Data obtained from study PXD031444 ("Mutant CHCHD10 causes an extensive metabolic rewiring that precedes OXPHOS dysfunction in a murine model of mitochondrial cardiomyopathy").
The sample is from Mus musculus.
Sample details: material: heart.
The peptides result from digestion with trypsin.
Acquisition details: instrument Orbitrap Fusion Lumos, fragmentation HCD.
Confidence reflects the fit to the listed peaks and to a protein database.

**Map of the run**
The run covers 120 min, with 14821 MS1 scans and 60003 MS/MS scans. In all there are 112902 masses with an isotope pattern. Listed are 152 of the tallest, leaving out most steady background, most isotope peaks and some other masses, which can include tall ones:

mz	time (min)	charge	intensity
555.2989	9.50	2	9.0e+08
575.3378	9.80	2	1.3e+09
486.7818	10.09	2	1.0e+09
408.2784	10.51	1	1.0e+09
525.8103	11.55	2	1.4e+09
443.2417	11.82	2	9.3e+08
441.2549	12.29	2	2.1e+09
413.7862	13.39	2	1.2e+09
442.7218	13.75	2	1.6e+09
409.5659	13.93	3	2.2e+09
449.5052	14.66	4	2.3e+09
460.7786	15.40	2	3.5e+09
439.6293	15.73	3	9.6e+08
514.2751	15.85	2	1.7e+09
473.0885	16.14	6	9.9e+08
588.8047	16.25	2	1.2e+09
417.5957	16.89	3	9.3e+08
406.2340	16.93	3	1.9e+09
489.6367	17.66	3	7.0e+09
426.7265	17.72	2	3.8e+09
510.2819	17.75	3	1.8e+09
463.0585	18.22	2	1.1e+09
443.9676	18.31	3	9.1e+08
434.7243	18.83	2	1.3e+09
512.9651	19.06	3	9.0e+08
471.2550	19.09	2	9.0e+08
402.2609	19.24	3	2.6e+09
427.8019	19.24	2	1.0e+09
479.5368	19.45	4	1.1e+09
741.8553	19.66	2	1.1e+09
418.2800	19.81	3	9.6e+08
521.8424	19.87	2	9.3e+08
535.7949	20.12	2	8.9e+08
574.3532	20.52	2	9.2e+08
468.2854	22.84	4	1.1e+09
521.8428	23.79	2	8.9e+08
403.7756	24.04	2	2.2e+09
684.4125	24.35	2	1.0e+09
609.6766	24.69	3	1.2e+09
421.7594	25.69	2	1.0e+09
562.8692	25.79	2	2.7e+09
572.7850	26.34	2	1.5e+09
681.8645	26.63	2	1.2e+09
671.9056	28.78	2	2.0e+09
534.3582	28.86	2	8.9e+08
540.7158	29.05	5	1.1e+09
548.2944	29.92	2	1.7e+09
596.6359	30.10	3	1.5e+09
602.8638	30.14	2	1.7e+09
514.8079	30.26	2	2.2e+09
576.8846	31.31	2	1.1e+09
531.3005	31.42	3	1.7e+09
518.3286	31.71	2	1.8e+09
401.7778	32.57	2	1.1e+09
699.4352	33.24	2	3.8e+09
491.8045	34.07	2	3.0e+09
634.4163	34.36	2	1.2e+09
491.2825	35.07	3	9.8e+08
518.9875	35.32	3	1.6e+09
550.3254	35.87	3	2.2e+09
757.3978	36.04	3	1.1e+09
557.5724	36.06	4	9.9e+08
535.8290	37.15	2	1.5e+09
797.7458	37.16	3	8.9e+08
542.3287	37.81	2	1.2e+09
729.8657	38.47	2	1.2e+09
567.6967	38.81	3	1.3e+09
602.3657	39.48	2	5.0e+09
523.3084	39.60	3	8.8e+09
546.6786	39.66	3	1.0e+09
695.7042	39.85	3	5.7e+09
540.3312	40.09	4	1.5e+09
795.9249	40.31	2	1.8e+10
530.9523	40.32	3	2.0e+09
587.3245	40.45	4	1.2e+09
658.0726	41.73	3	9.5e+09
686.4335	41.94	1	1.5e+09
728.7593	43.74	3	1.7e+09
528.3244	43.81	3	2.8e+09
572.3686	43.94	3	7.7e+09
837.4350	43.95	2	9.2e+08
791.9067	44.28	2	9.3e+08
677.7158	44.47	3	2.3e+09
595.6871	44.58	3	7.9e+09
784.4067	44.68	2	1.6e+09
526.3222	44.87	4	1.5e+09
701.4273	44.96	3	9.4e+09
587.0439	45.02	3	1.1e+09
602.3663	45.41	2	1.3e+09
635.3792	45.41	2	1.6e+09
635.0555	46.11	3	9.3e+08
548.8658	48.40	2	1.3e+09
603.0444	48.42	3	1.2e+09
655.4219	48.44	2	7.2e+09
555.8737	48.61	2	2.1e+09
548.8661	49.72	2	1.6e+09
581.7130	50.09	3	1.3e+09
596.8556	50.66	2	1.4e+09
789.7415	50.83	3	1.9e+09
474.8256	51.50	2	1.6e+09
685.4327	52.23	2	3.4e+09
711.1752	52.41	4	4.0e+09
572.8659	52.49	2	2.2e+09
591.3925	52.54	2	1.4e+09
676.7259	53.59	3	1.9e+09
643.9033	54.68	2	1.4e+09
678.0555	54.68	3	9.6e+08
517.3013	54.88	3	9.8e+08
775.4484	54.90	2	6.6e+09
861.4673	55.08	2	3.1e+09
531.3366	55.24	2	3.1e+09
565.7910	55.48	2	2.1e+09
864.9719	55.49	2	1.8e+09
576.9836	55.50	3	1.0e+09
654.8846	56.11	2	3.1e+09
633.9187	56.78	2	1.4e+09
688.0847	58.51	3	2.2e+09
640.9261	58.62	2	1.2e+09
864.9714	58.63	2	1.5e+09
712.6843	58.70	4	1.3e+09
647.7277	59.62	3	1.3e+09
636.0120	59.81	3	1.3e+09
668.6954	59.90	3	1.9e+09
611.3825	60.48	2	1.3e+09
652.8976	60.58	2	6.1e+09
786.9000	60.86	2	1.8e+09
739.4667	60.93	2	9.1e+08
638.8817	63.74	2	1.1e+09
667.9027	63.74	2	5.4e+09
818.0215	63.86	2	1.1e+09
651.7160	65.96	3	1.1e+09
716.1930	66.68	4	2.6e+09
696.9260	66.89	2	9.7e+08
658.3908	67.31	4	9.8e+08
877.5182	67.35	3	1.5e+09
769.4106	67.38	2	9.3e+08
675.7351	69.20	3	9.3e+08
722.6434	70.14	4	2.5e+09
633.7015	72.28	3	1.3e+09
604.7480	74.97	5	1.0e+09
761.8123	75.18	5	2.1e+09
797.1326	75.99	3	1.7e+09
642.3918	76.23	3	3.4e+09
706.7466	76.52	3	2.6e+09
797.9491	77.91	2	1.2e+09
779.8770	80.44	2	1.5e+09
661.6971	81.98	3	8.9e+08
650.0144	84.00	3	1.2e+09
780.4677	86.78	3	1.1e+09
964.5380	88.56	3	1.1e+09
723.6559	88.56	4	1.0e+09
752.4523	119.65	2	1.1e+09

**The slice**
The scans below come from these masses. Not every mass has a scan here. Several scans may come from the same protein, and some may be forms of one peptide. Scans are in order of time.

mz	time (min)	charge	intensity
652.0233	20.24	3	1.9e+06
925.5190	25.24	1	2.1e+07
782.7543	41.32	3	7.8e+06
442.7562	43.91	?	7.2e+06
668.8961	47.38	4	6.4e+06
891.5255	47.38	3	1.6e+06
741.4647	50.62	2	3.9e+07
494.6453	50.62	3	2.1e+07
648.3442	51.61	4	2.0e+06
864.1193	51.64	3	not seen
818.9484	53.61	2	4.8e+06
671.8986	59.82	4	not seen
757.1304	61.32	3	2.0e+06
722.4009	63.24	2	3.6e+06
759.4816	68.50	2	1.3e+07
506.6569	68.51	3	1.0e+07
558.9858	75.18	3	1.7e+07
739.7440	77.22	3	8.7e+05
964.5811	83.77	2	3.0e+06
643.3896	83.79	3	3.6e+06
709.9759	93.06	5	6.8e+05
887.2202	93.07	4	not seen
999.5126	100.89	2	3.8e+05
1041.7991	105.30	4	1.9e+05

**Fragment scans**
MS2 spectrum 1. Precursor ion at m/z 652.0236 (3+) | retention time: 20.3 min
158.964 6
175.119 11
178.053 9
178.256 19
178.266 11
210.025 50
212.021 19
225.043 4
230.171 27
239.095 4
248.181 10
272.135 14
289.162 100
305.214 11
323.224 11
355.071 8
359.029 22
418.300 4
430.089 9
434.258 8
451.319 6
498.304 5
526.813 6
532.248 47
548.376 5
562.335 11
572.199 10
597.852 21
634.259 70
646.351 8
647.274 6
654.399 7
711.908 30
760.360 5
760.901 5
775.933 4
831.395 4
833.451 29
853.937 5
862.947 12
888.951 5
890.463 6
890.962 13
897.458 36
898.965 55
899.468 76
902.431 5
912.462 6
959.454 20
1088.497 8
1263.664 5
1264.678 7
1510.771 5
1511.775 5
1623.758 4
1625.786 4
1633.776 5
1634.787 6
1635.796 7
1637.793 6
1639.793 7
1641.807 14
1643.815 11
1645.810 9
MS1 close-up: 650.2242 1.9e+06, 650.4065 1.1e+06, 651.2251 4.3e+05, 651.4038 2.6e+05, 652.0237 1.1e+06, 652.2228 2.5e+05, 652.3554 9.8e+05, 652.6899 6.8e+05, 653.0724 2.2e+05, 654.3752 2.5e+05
Fragment assignments: 289.162 y2; 532.248 y4; 711.908 b8++; 833.451 b10++; 597.852 b6++; 959.454 y9; 272.135 y2-NH3; 175.119 y1; 305.214 whole tag; 562.335 b5++; 646.351 p-NH3+++; 434.258 b1; 1088.497 y10; 654.399 b7++; 647.274 y5; 526.813 b4++; 760.901 y11++; 902.431 y8; 498.304 b3++; 760.360 y6; 775.933 b9++; 831.395 y7
What it could be: {"[TMTpro]-EK[TMTpro]EGAALDQDNR": 0.99}

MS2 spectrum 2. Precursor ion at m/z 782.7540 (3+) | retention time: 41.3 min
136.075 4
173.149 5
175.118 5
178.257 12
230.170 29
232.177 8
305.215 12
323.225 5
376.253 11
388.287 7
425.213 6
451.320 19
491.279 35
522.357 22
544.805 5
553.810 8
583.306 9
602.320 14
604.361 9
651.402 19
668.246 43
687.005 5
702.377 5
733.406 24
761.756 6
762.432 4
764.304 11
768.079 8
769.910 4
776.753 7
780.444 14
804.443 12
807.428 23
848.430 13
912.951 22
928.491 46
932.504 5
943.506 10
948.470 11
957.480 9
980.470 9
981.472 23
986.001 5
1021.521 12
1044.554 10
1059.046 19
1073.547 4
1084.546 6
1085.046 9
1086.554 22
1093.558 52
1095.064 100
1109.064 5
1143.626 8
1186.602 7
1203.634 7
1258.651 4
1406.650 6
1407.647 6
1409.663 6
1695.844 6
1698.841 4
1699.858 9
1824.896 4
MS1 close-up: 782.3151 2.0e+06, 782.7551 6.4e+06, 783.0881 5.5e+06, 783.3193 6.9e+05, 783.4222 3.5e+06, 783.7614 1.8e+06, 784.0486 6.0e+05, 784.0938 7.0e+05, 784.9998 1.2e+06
Fragment assignments: 928.491 y13++; 491.279 b2; 733.406 b4; 807.428 y11++; 522.357 y2; 912.951 b13++; 451.320 y1; 651.402 y3; 780.444 y4; 602.320 b8++; 848.430 b12++; 804.443 b5; 305.215 whole tag; 948.470 b14++; 376.253 b1; 1044.554 y6; 943.506 y5; 604.361 b3; 1143.626 y7; 1186.602 b8-NH3; 776.753 p-H2O+++; 1203.634 b8; 1695.844 b12; 544.805 b7++; 702.377 b10++; 986.001 y14++; 932.504 b6; 136.075 imm. Y; 1258.651 y8; 1824.896 b13; 762.432 y4-H2O
What it could be: {"[TMTpro]-ADLEAQRDVTYEEAK[TMTpro]": 0.99}

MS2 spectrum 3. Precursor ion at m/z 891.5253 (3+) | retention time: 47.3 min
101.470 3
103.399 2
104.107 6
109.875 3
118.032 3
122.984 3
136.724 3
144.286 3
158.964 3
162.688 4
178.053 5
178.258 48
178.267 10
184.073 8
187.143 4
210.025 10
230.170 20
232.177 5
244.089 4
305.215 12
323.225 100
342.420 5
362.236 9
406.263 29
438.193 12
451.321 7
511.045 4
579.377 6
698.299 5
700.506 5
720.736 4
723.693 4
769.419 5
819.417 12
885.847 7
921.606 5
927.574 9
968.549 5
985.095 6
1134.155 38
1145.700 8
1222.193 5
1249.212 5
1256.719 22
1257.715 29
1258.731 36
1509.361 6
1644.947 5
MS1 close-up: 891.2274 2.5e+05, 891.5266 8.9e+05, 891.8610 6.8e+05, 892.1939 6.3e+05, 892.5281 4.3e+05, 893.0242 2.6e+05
Fragment assignments: 1134.155 y15++; 406.263 b1; 305.215 whole tag; 819.417 b5; 927.574 y11++; 1145.700 y8; 885.847 p-NH3+++; 451.321 y1; 579.377 y3; 985.095 y12++
What it could be: {"[TMTpro]-TPSNDLYK[TMTpro]PLRAEGAK[TMTpro]": 0.90}

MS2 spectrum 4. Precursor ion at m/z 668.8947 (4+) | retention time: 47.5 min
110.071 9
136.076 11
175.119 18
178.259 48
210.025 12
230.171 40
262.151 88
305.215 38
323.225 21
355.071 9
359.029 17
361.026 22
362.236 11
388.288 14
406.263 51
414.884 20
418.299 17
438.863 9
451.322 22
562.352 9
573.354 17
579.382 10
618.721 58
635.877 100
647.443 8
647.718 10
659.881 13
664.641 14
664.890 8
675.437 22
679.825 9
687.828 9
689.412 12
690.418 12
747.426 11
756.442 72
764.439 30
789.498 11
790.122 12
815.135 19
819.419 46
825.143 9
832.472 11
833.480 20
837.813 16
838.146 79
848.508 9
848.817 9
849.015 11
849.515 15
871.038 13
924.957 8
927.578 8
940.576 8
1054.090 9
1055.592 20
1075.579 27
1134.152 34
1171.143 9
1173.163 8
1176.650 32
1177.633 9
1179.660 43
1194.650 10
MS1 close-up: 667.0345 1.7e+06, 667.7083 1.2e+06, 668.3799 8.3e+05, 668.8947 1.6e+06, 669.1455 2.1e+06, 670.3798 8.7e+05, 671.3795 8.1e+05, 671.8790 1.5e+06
Same neutral mass as scan 3, at another charge and at about the same time. Recurring here: that scan's b1, b5, y1, y3, y11++ and y15++.
Fragment assignments: 756.442 y15+++; 618.721 y11+++; 406.263 b1; 819.419 b5; 305.215 whole tag; 1134.152 y15++; 764.439 b8++; 451.322 y1; 573.354 y8++; 664.641 p-NH3++++; 871.038 y10++; 690.418 y4-H2O; 789.498 y9++; 136.076 imm. Y; 579.382 y3; 562.352 a3; 664.890 p-NH3++++ M+1; 927.578 y11++
What it could be: {"[TMTpro]-TPSNDLYK[TMTpro]PLRAEGAK[TMTpro]": 0.90}

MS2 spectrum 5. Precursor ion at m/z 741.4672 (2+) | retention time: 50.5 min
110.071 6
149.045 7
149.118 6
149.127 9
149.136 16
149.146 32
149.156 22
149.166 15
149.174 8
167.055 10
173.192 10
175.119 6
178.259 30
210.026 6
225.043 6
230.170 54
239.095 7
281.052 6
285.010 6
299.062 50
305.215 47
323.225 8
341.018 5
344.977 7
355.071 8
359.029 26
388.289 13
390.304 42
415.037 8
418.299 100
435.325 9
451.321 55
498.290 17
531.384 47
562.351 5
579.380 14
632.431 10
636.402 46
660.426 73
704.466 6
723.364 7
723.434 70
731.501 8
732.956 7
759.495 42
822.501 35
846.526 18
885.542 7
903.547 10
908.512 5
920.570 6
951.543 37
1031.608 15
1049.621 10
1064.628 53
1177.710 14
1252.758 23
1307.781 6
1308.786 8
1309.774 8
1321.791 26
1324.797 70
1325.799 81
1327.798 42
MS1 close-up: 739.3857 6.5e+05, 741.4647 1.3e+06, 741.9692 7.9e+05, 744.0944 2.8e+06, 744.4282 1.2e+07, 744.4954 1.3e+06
Fragment assignments: 418.299 b1; 660.426 b3; 723.434 y4; 451.321 y1; 1064.628 y7; 305.215 whole tag; 531.384 b2; 636.402 y3; 759.495 b4; 390.304 a1; 951.543 y6; 822.501 y5; 846.526 b5; 1031.608 b7; 579.380 y2; 632.431 a3; 903.547 b6; 731.501 a4; 732.956 p-NH3++; 885.542 b6-H2O; 562.351 y2-NH3
What it could be: {"[TMTpro]-IIEVSGQK[TMTpro]": 0.99}

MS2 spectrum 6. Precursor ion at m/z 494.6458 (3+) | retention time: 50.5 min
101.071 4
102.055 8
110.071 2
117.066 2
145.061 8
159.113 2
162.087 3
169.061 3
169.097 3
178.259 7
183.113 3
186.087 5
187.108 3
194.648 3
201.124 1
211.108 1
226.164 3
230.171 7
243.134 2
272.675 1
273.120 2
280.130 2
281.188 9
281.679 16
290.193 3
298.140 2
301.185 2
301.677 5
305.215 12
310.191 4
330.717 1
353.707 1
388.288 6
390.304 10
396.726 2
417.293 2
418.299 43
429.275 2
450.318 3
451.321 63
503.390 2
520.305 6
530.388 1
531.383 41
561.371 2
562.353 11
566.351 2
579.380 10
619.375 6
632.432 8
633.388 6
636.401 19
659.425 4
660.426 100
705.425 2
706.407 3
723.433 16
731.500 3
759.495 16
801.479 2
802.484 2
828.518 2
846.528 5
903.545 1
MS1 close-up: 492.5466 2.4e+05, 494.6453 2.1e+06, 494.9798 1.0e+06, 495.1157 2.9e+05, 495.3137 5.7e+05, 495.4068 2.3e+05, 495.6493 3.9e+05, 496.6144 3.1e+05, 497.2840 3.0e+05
The same neutral mass as scan 5, in a different charge state and at about the same time. Shared peaks include scan 5's b3, b4, b5, b6, y1, y2, y3 and y4.
Fragment assignments: 660.426 b3; 451.321 y1; 418.299 b1; 531.383 b2; 636.401 y3; 723.433 y4; 281.679 y2-NH3++; 759.495 b4; 305.215 whole tag; 562.353 y2-NH3; 390.304 a1; 579.380 y2; 632.432 a3; 145.061 int. SG; 102.055 imm. E; 619.375 y3-NH3; 186.087 int. GQ; 846.528 b5; 101.071 imm. Q; 310.191 y3-NH3++; 731.500 a4; 706.407 y4-NH3; 290.193 y2++; 187.108 int. VS; 169.097 int. VS-H2O; 226.164 y1++; 503.390 a2; 117.066 int. SG-CO; 705.425 y4-H2O; 273.120 int. SGQ; 561.371 y2-H2O; 243.134 int. IE; 159.113 int. VS-CO; 828.518 b5-H2O; 903.545 b6; 353.707 y4-NH3++
What it could be: {"[TMTpro]-IIEVSGQK[TMTpro]": 0.99}

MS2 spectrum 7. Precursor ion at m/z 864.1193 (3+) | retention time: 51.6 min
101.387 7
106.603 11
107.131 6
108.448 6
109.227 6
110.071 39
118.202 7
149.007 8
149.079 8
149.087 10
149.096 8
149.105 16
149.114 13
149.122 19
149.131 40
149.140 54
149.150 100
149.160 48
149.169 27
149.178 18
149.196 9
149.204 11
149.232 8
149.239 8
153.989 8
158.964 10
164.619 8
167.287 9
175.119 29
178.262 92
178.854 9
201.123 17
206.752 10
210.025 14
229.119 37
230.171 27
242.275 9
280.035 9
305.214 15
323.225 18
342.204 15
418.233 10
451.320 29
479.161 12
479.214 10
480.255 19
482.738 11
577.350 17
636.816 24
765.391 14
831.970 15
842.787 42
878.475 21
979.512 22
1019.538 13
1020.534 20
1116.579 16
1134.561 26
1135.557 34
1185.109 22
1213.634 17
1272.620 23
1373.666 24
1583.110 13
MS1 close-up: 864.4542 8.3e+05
Fragment assignments: 842.787 p-CH4SO+++; 110.071 imm. H; 175.119 y1; 1373.666 y12; 878.475 y8; 480.255 y4; 1213.634 y11; 1116.579 y10; 305.214 whole tag; 765.391 y7
What it could be: {"[TMTpro]-K[TMTpro]FM[Oxidation]ADC[Carbamidomethyl]PHTIGVEFGTR": 0.99}

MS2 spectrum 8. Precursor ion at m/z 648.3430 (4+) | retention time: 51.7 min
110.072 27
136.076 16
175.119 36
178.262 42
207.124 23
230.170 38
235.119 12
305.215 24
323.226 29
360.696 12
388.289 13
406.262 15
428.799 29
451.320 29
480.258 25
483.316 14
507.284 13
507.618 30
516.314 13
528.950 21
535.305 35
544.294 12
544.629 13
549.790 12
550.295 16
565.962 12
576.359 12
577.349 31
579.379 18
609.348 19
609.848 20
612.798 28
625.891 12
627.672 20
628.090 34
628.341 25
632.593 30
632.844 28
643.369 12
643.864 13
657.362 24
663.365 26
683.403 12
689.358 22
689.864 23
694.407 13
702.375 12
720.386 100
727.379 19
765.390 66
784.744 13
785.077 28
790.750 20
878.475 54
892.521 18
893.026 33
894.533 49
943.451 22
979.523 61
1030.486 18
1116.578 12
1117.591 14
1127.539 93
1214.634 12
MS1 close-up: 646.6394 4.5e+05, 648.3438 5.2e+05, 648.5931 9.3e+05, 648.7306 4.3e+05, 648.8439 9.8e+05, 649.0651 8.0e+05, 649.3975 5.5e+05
Same neutral mass as scan 7, in a different charge state and at about the same time. The peaks in common include scan 7's y1, y4, y7, y8 and y10.
Fragment assignments: 765.390 y7; 979.523 y9; 878.475 y8; 175.119 y1; 110.072 imm. H; 480.258 y4; 305.215 whole tag; 689.864 b6++ M+1; 689.358 b6++; 609.848 b5++ M+1; 609.348 b5++; 550.295 y10-H2O++ M+1; 1117.591 y10 M+1; 516.314 b3++; 549.790 y10-H2O++; 1116.578 y10
What it could be: {"[TMTpro]-K[TMTpro]FM[Oxidation]ADC[Carbamidomethyl]PHTIGVEFGTR": 0.99}

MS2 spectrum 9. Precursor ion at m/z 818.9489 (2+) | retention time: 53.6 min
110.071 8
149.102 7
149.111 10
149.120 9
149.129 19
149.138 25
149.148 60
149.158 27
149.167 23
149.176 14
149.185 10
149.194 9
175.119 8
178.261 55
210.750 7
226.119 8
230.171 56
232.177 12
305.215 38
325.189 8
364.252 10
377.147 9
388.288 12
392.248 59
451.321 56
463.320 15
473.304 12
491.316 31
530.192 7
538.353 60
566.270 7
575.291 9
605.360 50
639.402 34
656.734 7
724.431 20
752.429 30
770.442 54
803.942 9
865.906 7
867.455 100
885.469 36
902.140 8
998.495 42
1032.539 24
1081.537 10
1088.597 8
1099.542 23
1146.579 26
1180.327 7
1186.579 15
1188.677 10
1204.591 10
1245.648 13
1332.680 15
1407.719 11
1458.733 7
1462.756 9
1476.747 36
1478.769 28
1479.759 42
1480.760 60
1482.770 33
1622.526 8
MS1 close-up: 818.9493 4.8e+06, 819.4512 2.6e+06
Fragment assignments: 867.455 b5; 538.353 y2; 392.248 b1; 451.321 y1; 770.442 y4; 605.360 b3; 998.495 b6; 305.215 whole tag; 885.469 y5; 639.402 y3; 491.316 b2; 752.429 b4; 1146.579 y7; 1032.539 y6; 1099.542 b7; 724.431 a4; 1186.579 b8; 463.320 a2; 1245.648 y8; 473.304 b2-H2O; 1081.537 b7-H2O; 364.252 a1; 377.147 int. NFD
What it could be: {"[TMTpro]-SVNFDMTSK[TMTpro]": 0.99}

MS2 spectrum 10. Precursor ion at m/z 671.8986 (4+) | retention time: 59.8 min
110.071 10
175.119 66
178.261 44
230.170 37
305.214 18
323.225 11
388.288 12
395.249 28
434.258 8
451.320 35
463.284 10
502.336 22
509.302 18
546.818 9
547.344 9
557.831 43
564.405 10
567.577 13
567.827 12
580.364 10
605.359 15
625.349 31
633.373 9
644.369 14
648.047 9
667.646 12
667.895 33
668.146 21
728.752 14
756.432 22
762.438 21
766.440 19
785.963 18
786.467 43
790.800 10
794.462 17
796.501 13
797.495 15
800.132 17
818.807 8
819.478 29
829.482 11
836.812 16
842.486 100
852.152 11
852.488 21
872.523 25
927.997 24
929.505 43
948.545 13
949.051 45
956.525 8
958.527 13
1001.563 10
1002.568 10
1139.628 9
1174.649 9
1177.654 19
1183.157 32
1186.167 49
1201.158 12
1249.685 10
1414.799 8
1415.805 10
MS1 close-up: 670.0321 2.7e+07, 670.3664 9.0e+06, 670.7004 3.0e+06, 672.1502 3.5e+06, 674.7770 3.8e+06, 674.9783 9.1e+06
Fragment assignments: 175.119 y1; 557.831 b8++; 667.895 p-NH3++++ M+1; 395.249 b5++; 872.523 y8; 502.336 y4; 756.432 int. K[TMTpro]HEG; 668.146 p-NH3++++ M+2; 305.214 whole tag; 785.963 y11++; 797.495 y7-H2O; 948.545 y14++; 667.646 p-NH3++++; 110.071 imm. H; 1002.568 y9 M+1; 463.284 b2; 1001.563 y9
What it could be: {"[TMTpro]-SALGRPLDK[TMTpro]HEGALETLLR": 0.90}

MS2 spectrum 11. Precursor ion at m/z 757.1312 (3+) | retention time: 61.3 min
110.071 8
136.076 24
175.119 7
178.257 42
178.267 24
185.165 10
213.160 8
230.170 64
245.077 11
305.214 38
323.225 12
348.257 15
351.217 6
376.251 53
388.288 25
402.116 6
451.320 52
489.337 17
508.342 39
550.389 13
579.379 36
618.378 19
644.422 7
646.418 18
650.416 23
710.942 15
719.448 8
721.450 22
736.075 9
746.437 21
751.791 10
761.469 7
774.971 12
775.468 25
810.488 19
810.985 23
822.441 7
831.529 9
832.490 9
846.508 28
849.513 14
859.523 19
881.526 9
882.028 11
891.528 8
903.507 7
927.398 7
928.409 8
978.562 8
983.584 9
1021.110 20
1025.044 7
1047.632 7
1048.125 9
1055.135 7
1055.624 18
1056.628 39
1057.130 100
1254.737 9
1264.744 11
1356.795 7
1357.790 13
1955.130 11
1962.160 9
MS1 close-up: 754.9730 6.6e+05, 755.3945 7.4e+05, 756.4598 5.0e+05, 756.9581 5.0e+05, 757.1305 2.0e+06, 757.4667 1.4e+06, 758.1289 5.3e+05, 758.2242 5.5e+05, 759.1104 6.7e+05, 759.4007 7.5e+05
Fragment assignments: 376.251 b1; 451.320 y1; 508.342 y2; 305.214 whole tag; 579.379 y3; 810.985 b9++ M+1; 650.416 y4; 721.450 y5; 746.437 b4; 810.488 b9++; 618.378 b3; 859.523 b5; 646.418 b6++; 489.337 b2; 710.942 b7++; 348.257 a1; 849.513 y6; 774.971 b8++; 882.028 y11-H2O++; 832.490 y6-NH3; 831.529 a5; 881.526 b11++; 978.562 y7
What it could be: {"[TMTpro]-AIEQLK[TMTpro]EQAAAGK[TMTpro]": 0.99}

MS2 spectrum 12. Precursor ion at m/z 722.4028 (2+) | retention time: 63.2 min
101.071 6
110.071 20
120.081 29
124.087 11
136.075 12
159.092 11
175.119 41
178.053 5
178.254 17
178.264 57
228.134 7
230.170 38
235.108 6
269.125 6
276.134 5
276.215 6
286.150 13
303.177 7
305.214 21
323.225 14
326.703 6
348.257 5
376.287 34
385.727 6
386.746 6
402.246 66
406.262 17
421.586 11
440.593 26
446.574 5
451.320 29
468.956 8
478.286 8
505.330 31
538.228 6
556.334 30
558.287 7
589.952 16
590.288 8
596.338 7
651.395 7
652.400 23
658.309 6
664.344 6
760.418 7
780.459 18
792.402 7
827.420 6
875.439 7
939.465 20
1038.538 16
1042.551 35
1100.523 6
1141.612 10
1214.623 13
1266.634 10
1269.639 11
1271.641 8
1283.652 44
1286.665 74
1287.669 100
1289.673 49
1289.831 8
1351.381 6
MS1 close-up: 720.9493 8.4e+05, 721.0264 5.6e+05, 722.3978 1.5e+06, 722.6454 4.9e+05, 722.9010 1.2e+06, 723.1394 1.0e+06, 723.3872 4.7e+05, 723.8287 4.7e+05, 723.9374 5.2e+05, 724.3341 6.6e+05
Fragment assignments: 402.246 y3; 175.119 y1; 1042.551 b6; 505.330 b2; 120.081 imm. F; 652.400 b3; 305.214 whole tag; 939.465 y7; 780.459 b4; 406.262 b1; 1038.538 y8; 286.150 y2-NH3; 1141.612 b7; 303.177 y2; 792.402 y6; 101.071 imm. Q; 538.228 int. FQFD; 664.344 y5
What it could be: {"[TMTpro]-TVFQFDVQR": 0.99}

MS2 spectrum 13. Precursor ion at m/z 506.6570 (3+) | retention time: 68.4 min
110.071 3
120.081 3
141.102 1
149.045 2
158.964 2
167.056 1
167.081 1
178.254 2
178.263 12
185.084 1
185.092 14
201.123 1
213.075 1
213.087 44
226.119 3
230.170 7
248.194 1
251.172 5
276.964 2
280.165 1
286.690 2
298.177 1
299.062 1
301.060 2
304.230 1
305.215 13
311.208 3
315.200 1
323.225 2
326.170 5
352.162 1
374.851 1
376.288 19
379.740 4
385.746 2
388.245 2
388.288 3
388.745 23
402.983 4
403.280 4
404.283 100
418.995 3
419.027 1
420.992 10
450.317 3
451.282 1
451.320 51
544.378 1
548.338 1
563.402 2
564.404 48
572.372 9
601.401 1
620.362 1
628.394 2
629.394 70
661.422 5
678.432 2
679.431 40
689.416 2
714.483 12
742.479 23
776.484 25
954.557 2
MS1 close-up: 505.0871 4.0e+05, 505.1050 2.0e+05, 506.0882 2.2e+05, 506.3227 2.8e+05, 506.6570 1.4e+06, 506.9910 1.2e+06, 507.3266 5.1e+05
Fragment assignments: 404.283 b1; 629.394 b4; 451.320 y1; 564.404 y2; 213.087 int. PD; 679.431 y3; 776.484 y4; 742.479 b5; 388.745 y4++; 376.288 a1; 185.092 int. PD-CO; 305.215 whole tag; 714.483 a5; 572.372 b3; 661.422 y3-H2O; 326.170 int. LPD; 379.740 y4-H2O++; 226.119 int. PAG; 954.557 b7; 601.401 a4; 544.378 a3
What it could be: {"[TMTpro]-VPAGLPDLK[TMTpro]": 0.99}

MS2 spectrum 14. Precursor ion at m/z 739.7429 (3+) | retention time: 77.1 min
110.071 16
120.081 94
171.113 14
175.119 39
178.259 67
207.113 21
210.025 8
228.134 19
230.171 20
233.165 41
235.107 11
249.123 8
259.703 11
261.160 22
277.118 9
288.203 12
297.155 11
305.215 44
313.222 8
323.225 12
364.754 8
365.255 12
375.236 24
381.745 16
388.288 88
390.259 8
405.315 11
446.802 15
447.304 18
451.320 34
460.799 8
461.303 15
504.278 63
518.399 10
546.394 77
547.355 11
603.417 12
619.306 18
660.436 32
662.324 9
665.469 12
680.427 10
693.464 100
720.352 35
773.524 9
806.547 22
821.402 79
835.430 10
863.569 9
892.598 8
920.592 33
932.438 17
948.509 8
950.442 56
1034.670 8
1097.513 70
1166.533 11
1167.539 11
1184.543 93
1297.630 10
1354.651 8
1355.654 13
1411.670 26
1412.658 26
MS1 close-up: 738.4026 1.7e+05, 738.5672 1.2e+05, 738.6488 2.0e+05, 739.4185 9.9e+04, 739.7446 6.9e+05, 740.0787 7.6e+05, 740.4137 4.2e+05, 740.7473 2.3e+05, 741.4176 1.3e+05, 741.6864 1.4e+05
Fragment assignments: 693.464 b3; 120.081 imm. F; 1184.543 y10; 821.402 y7; 546.394 b2; 1097.513 y9; 504.278 y4; 950.442 y8; 305.215 whole tag; 233.165 int. LF-CO; 175.119 y1; 720.352 y6; 920.592 b6; 1411.670 y13; 375.236 y3; 806.547 b4; 261.160 int. LF; 207.113 int. SF-CO; 228.134 int. IGG; 619.306 y5; 932.438 y8-H2O; 171.113 int. IG; 1355.654 y12 M+1; 288.203 y2; 665.469 a3; 405.315 a1; 1167.539 y10-H2O M+1; 235.107 int. SF; 1166.533 y10-H2O; 518.399 a2; 1297.630 y11; 863.569 b5; 277.118 int. FE; 1354.651 y12; 460.799 b6++; 249.123 int. FE-CO; 892.598 a6
What it could be: {"K[TMTpro]LFIGGLSFETTDESLR": 0.95}

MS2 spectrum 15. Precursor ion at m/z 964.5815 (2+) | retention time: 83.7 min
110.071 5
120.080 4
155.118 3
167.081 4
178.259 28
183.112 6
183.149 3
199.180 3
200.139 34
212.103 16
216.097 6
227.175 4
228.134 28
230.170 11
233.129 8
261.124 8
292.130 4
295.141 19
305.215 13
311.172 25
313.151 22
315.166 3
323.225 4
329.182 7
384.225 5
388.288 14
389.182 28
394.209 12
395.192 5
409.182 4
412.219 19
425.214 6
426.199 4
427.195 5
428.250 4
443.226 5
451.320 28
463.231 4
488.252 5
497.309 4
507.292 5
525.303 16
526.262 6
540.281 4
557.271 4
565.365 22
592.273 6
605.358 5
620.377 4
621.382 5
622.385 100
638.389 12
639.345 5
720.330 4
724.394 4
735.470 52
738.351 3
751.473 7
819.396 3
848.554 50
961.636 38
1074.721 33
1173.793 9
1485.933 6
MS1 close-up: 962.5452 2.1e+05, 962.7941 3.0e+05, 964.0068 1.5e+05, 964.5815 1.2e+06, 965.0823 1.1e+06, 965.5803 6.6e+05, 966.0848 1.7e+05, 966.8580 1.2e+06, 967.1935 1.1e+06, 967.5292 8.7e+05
Fragment assignments: 622.385 y3; 735.470 y4; 848.554 y5; 961.636 y6; 200.139 a2; 1074.721 y7; 451.320 y1; 228.134 b2; 311.172 b3-H2O; 565.365 y2; 313.151 int. TNP; 412.219 int. PNTV; 295.141 int. TNP-H2O; 212.103 int. NP; 525.303 int. PNTVI; 305.215 whole tag; 638.389 int. PNTVII; 1173.793 y8; 329.182 b3; 425.214 b4-H2O; 1485.933 y11; 216.097 int. TN; 605.358 y3-NH3; 443.226 b4; 427.195 int. TNPN; 540.281 b5; 426.199 b4-NH3; 227.175 int. II; 428.250 int. NTVI; 199.180 int. II-CO; 315.166 int. NTV
What it could be: {"NLTNPNTVIILIGNK[TMTpro]": 0.99}

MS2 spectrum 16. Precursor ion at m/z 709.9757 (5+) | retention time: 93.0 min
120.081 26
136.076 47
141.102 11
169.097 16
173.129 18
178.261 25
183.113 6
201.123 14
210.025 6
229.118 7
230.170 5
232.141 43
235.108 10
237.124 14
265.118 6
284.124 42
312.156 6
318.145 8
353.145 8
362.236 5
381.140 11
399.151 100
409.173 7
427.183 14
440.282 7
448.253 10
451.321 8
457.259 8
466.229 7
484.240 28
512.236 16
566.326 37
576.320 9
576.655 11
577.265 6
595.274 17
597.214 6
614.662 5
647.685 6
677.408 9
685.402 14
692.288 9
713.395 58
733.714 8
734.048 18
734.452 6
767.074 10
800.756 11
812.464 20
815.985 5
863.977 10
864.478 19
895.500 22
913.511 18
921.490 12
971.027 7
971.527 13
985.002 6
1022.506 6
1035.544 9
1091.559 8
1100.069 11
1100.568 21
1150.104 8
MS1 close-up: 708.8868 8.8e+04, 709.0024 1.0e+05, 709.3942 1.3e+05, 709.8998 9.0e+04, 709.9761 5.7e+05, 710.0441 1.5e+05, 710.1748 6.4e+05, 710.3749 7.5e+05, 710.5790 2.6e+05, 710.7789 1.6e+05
Fragment assignments: 713.395 b4; 136.076 imm. Y; 232.141 y2; 566.326 b3; 120.081 imm. F; 895.500 b6-H2O; 1100.568 y17++ M+1; 812.464 b5; 864.478 y13++ M+1; 734.048 y17+++ M+1; 913.511 b6; 685.402 a4; 971.527 y15++ M+1; 921.490 y14++; 1100.069 y17++; 576.655 y13+++ M+1; 863.977 y13++; 1035.544 y16++; 576.320 y13+++; 1091.559 y17-NH3++; 733.714 y17+++; 971.027 y15++; 647.685 y15+++; 362.236 b1; 614.662 y14+++
What it could be: {"[TMTpro]-GFGFVTYATVEEVDAAMNARPHK[TMTpro]VDGR": 0.90}

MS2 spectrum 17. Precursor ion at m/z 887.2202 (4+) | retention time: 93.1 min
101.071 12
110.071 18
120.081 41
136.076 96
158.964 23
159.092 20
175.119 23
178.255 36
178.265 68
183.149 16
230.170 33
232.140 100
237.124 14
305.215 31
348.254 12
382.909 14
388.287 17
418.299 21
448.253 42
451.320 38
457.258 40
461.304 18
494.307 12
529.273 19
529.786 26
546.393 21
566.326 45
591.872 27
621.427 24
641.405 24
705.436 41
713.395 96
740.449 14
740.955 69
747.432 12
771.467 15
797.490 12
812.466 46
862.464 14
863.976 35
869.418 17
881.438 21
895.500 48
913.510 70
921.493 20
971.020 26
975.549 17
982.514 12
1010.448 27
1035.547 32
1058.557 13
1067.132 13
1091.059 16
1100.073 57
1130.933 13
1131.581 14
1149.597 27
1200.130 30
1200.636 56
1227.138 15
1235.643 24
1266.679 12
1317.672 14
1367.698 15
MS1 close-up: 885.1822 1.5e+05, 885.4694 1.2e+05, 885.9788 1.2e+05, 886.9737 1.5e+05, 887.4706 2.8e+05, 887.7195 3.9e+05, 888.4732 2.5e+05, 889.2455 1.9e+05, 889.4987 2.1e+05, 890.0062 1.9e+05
The same neutral mass as scan 16, at another charge and at about the same time. Recurring here: scan 16's b5, b6, y2, y13++, y14++, y15++, y16++ and y17++.
Fragment assignments: 232.140 y2; 136.076 imm. Y; 713.395 b4; 913.510 b6; 1100.073 y17++; 1200.636 y19++ M+1; 895.500 b6-H2O; 812.466 b5; 566.326 b3; 120.081 imm. F; 863.976 y13++; 1035.547 y16++; 305.215 whole tag; 1200.130 y19++; 1149.597 y18++; 971.020 y15++; 1235.643 y20++; 175.119 y1; 921.493 y14++; 110.071 imm. H; 1091.059 y17-H2O++; 1227.138 y20-NH3++; 1367.698 y22++; 1058.557 b7-H2O
What it could be: {"[TMTpro]-GFGFVTYATVEEVDAAMNARPHK[TMTpro]VDGR": 0.99}

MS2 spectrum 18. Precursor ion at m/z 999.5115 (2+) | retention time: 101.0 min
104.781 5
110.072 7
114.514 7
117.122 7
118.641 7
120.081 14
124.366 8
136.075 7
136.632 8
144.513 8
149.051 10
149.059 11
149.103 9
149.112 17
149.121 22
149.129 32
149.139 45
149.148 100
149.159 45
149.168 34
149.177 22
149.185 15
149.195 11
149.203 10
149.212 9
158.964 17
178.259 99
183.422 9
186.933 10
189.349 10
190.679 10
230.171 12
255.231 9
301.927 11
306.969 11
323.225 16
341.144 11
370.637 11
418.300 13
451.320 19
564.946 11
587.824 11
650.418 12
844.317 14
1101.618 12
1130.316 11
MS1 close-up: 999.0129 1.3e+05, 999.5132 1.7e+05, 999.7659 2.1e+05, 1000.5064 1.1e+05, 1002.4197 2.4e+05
Fragment assignments: none
What it could be: no confident match

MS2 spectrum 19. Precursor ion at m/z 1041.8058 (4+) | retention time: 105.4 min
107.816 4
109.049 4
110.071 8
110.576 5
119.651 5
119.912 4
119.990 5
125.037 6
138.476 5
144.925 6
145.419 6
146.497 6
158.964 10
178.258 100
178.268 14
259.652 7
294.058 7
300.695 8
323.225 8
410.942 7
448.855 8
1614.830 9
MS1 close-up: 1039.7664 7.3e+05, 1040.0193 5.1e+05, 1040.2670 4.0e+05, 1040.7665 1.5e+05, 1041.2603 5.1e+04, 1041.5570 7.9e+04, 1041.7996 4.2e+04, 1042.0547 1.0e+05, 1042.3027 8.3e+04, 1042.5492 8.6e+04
Fragment assignments: none
What it could be: unassigned

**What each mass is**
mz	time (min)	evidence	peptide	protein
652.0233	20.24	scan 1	[TMTpro]-EK[TMTpro]EGAALDQDNR	Map1a
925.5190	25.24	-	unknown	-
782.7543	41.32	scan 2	[TMTpro]-ADLEAQRDVTYEEAK[TMTpro]	Rab14
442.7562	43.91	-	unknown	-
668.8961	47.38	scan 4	[TMTpro]-TPSNDLYK[TMTpro]PLRAEGAK[TMTpro]	Pdcd6ip
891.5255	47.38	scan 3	[TMTpro]-TPSNDLYK[TMTpro]PLRAEGAK[TMTpro]	Pdcd6ip
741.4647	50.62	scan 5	[TMTpro]-IIEVSGQK[TMTpro]	Rab14
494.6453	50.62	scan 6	[TMTpro]-IIEVSGQK[TMTpro]	Rab14
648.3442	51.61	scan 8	[TMTpro]-K[TMTpro]FM[Oxidation]ADC[Carbamidomethyl]PHTIGVEFGTR	Rab14
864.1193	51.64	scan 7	[TMTpro]-K[TMTpro]FM[Oxidation]ADC[Carbamidomethyl]PHTIGVEFGTR	Rab14
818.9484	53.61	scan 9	[TMTpro]-SVNFDMTSK[TMTpro]	Pdcd6ip
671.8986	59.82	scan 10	[TMTpro]-SALGRPLDK[TMTpro]HEGALETLLR	Pdcd6ip
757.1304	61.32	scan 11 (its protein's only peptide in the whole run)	[TMTpro]-AIEQLK[TMTpro]EQAAAGK[TMTpro]	Eif2a (rests on one peptide)
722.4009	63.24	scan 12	[TMTpro]-TVFQFDVQR	Nrdc
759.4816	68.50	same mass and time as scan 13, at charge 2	[TMTpro]-VPAGLPDLK[TMTpro]	Bgn
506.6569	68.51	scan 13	[TMTpro]-VPAGLPDLK[TMTpro]	Bgn
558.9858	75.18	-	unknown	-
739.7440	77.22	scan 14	K[TMTpro]LFIGGLSFETTDESLR	Hnrnpa1
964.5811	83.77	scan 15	NLTNPNTVIILIGNK[TMTpro]	Rab14
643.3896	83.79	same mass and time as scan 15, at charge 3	NLTNPNTVIILIGNK[TMTpro]	Rab14
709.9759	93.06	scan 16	[TMTpro]-GFGFVTYATVEEVDAAMNARPHK[TMTpro]VDGR	Hnrnpa1
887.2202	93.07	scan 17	[TMTpro]-GFGFVTYATVEEVDAAMNARPHK[TMTpro]VDGR	Hnrnpa1
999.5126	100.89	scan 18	unknown	-
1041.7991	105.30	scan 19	unknown	-

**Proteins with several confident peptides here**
- Scans 2, 5, 6, 7, 8 and 15: 4 peptides of Ras-related protein Rab-14 (Rab14, Q91V41). These scans cover residues 35-59 and 111-140 of its 215 residues.
- Scans 3, 4, 9 and 10: 3 peptides of Programmed cell death 6-interacting protein (Pdcd6ip, Q9WU78). These scans cover residues 52-70, 479-494 and 575-583 of its 869 residues.
- Scans 14, 16 and 17: 2 peptides of Heterogeneous nuclear ribonucleoprotein A1 (Hnrnpa1, P49312). These scans cover residues 15-31 and 56-82 of its 320 residues.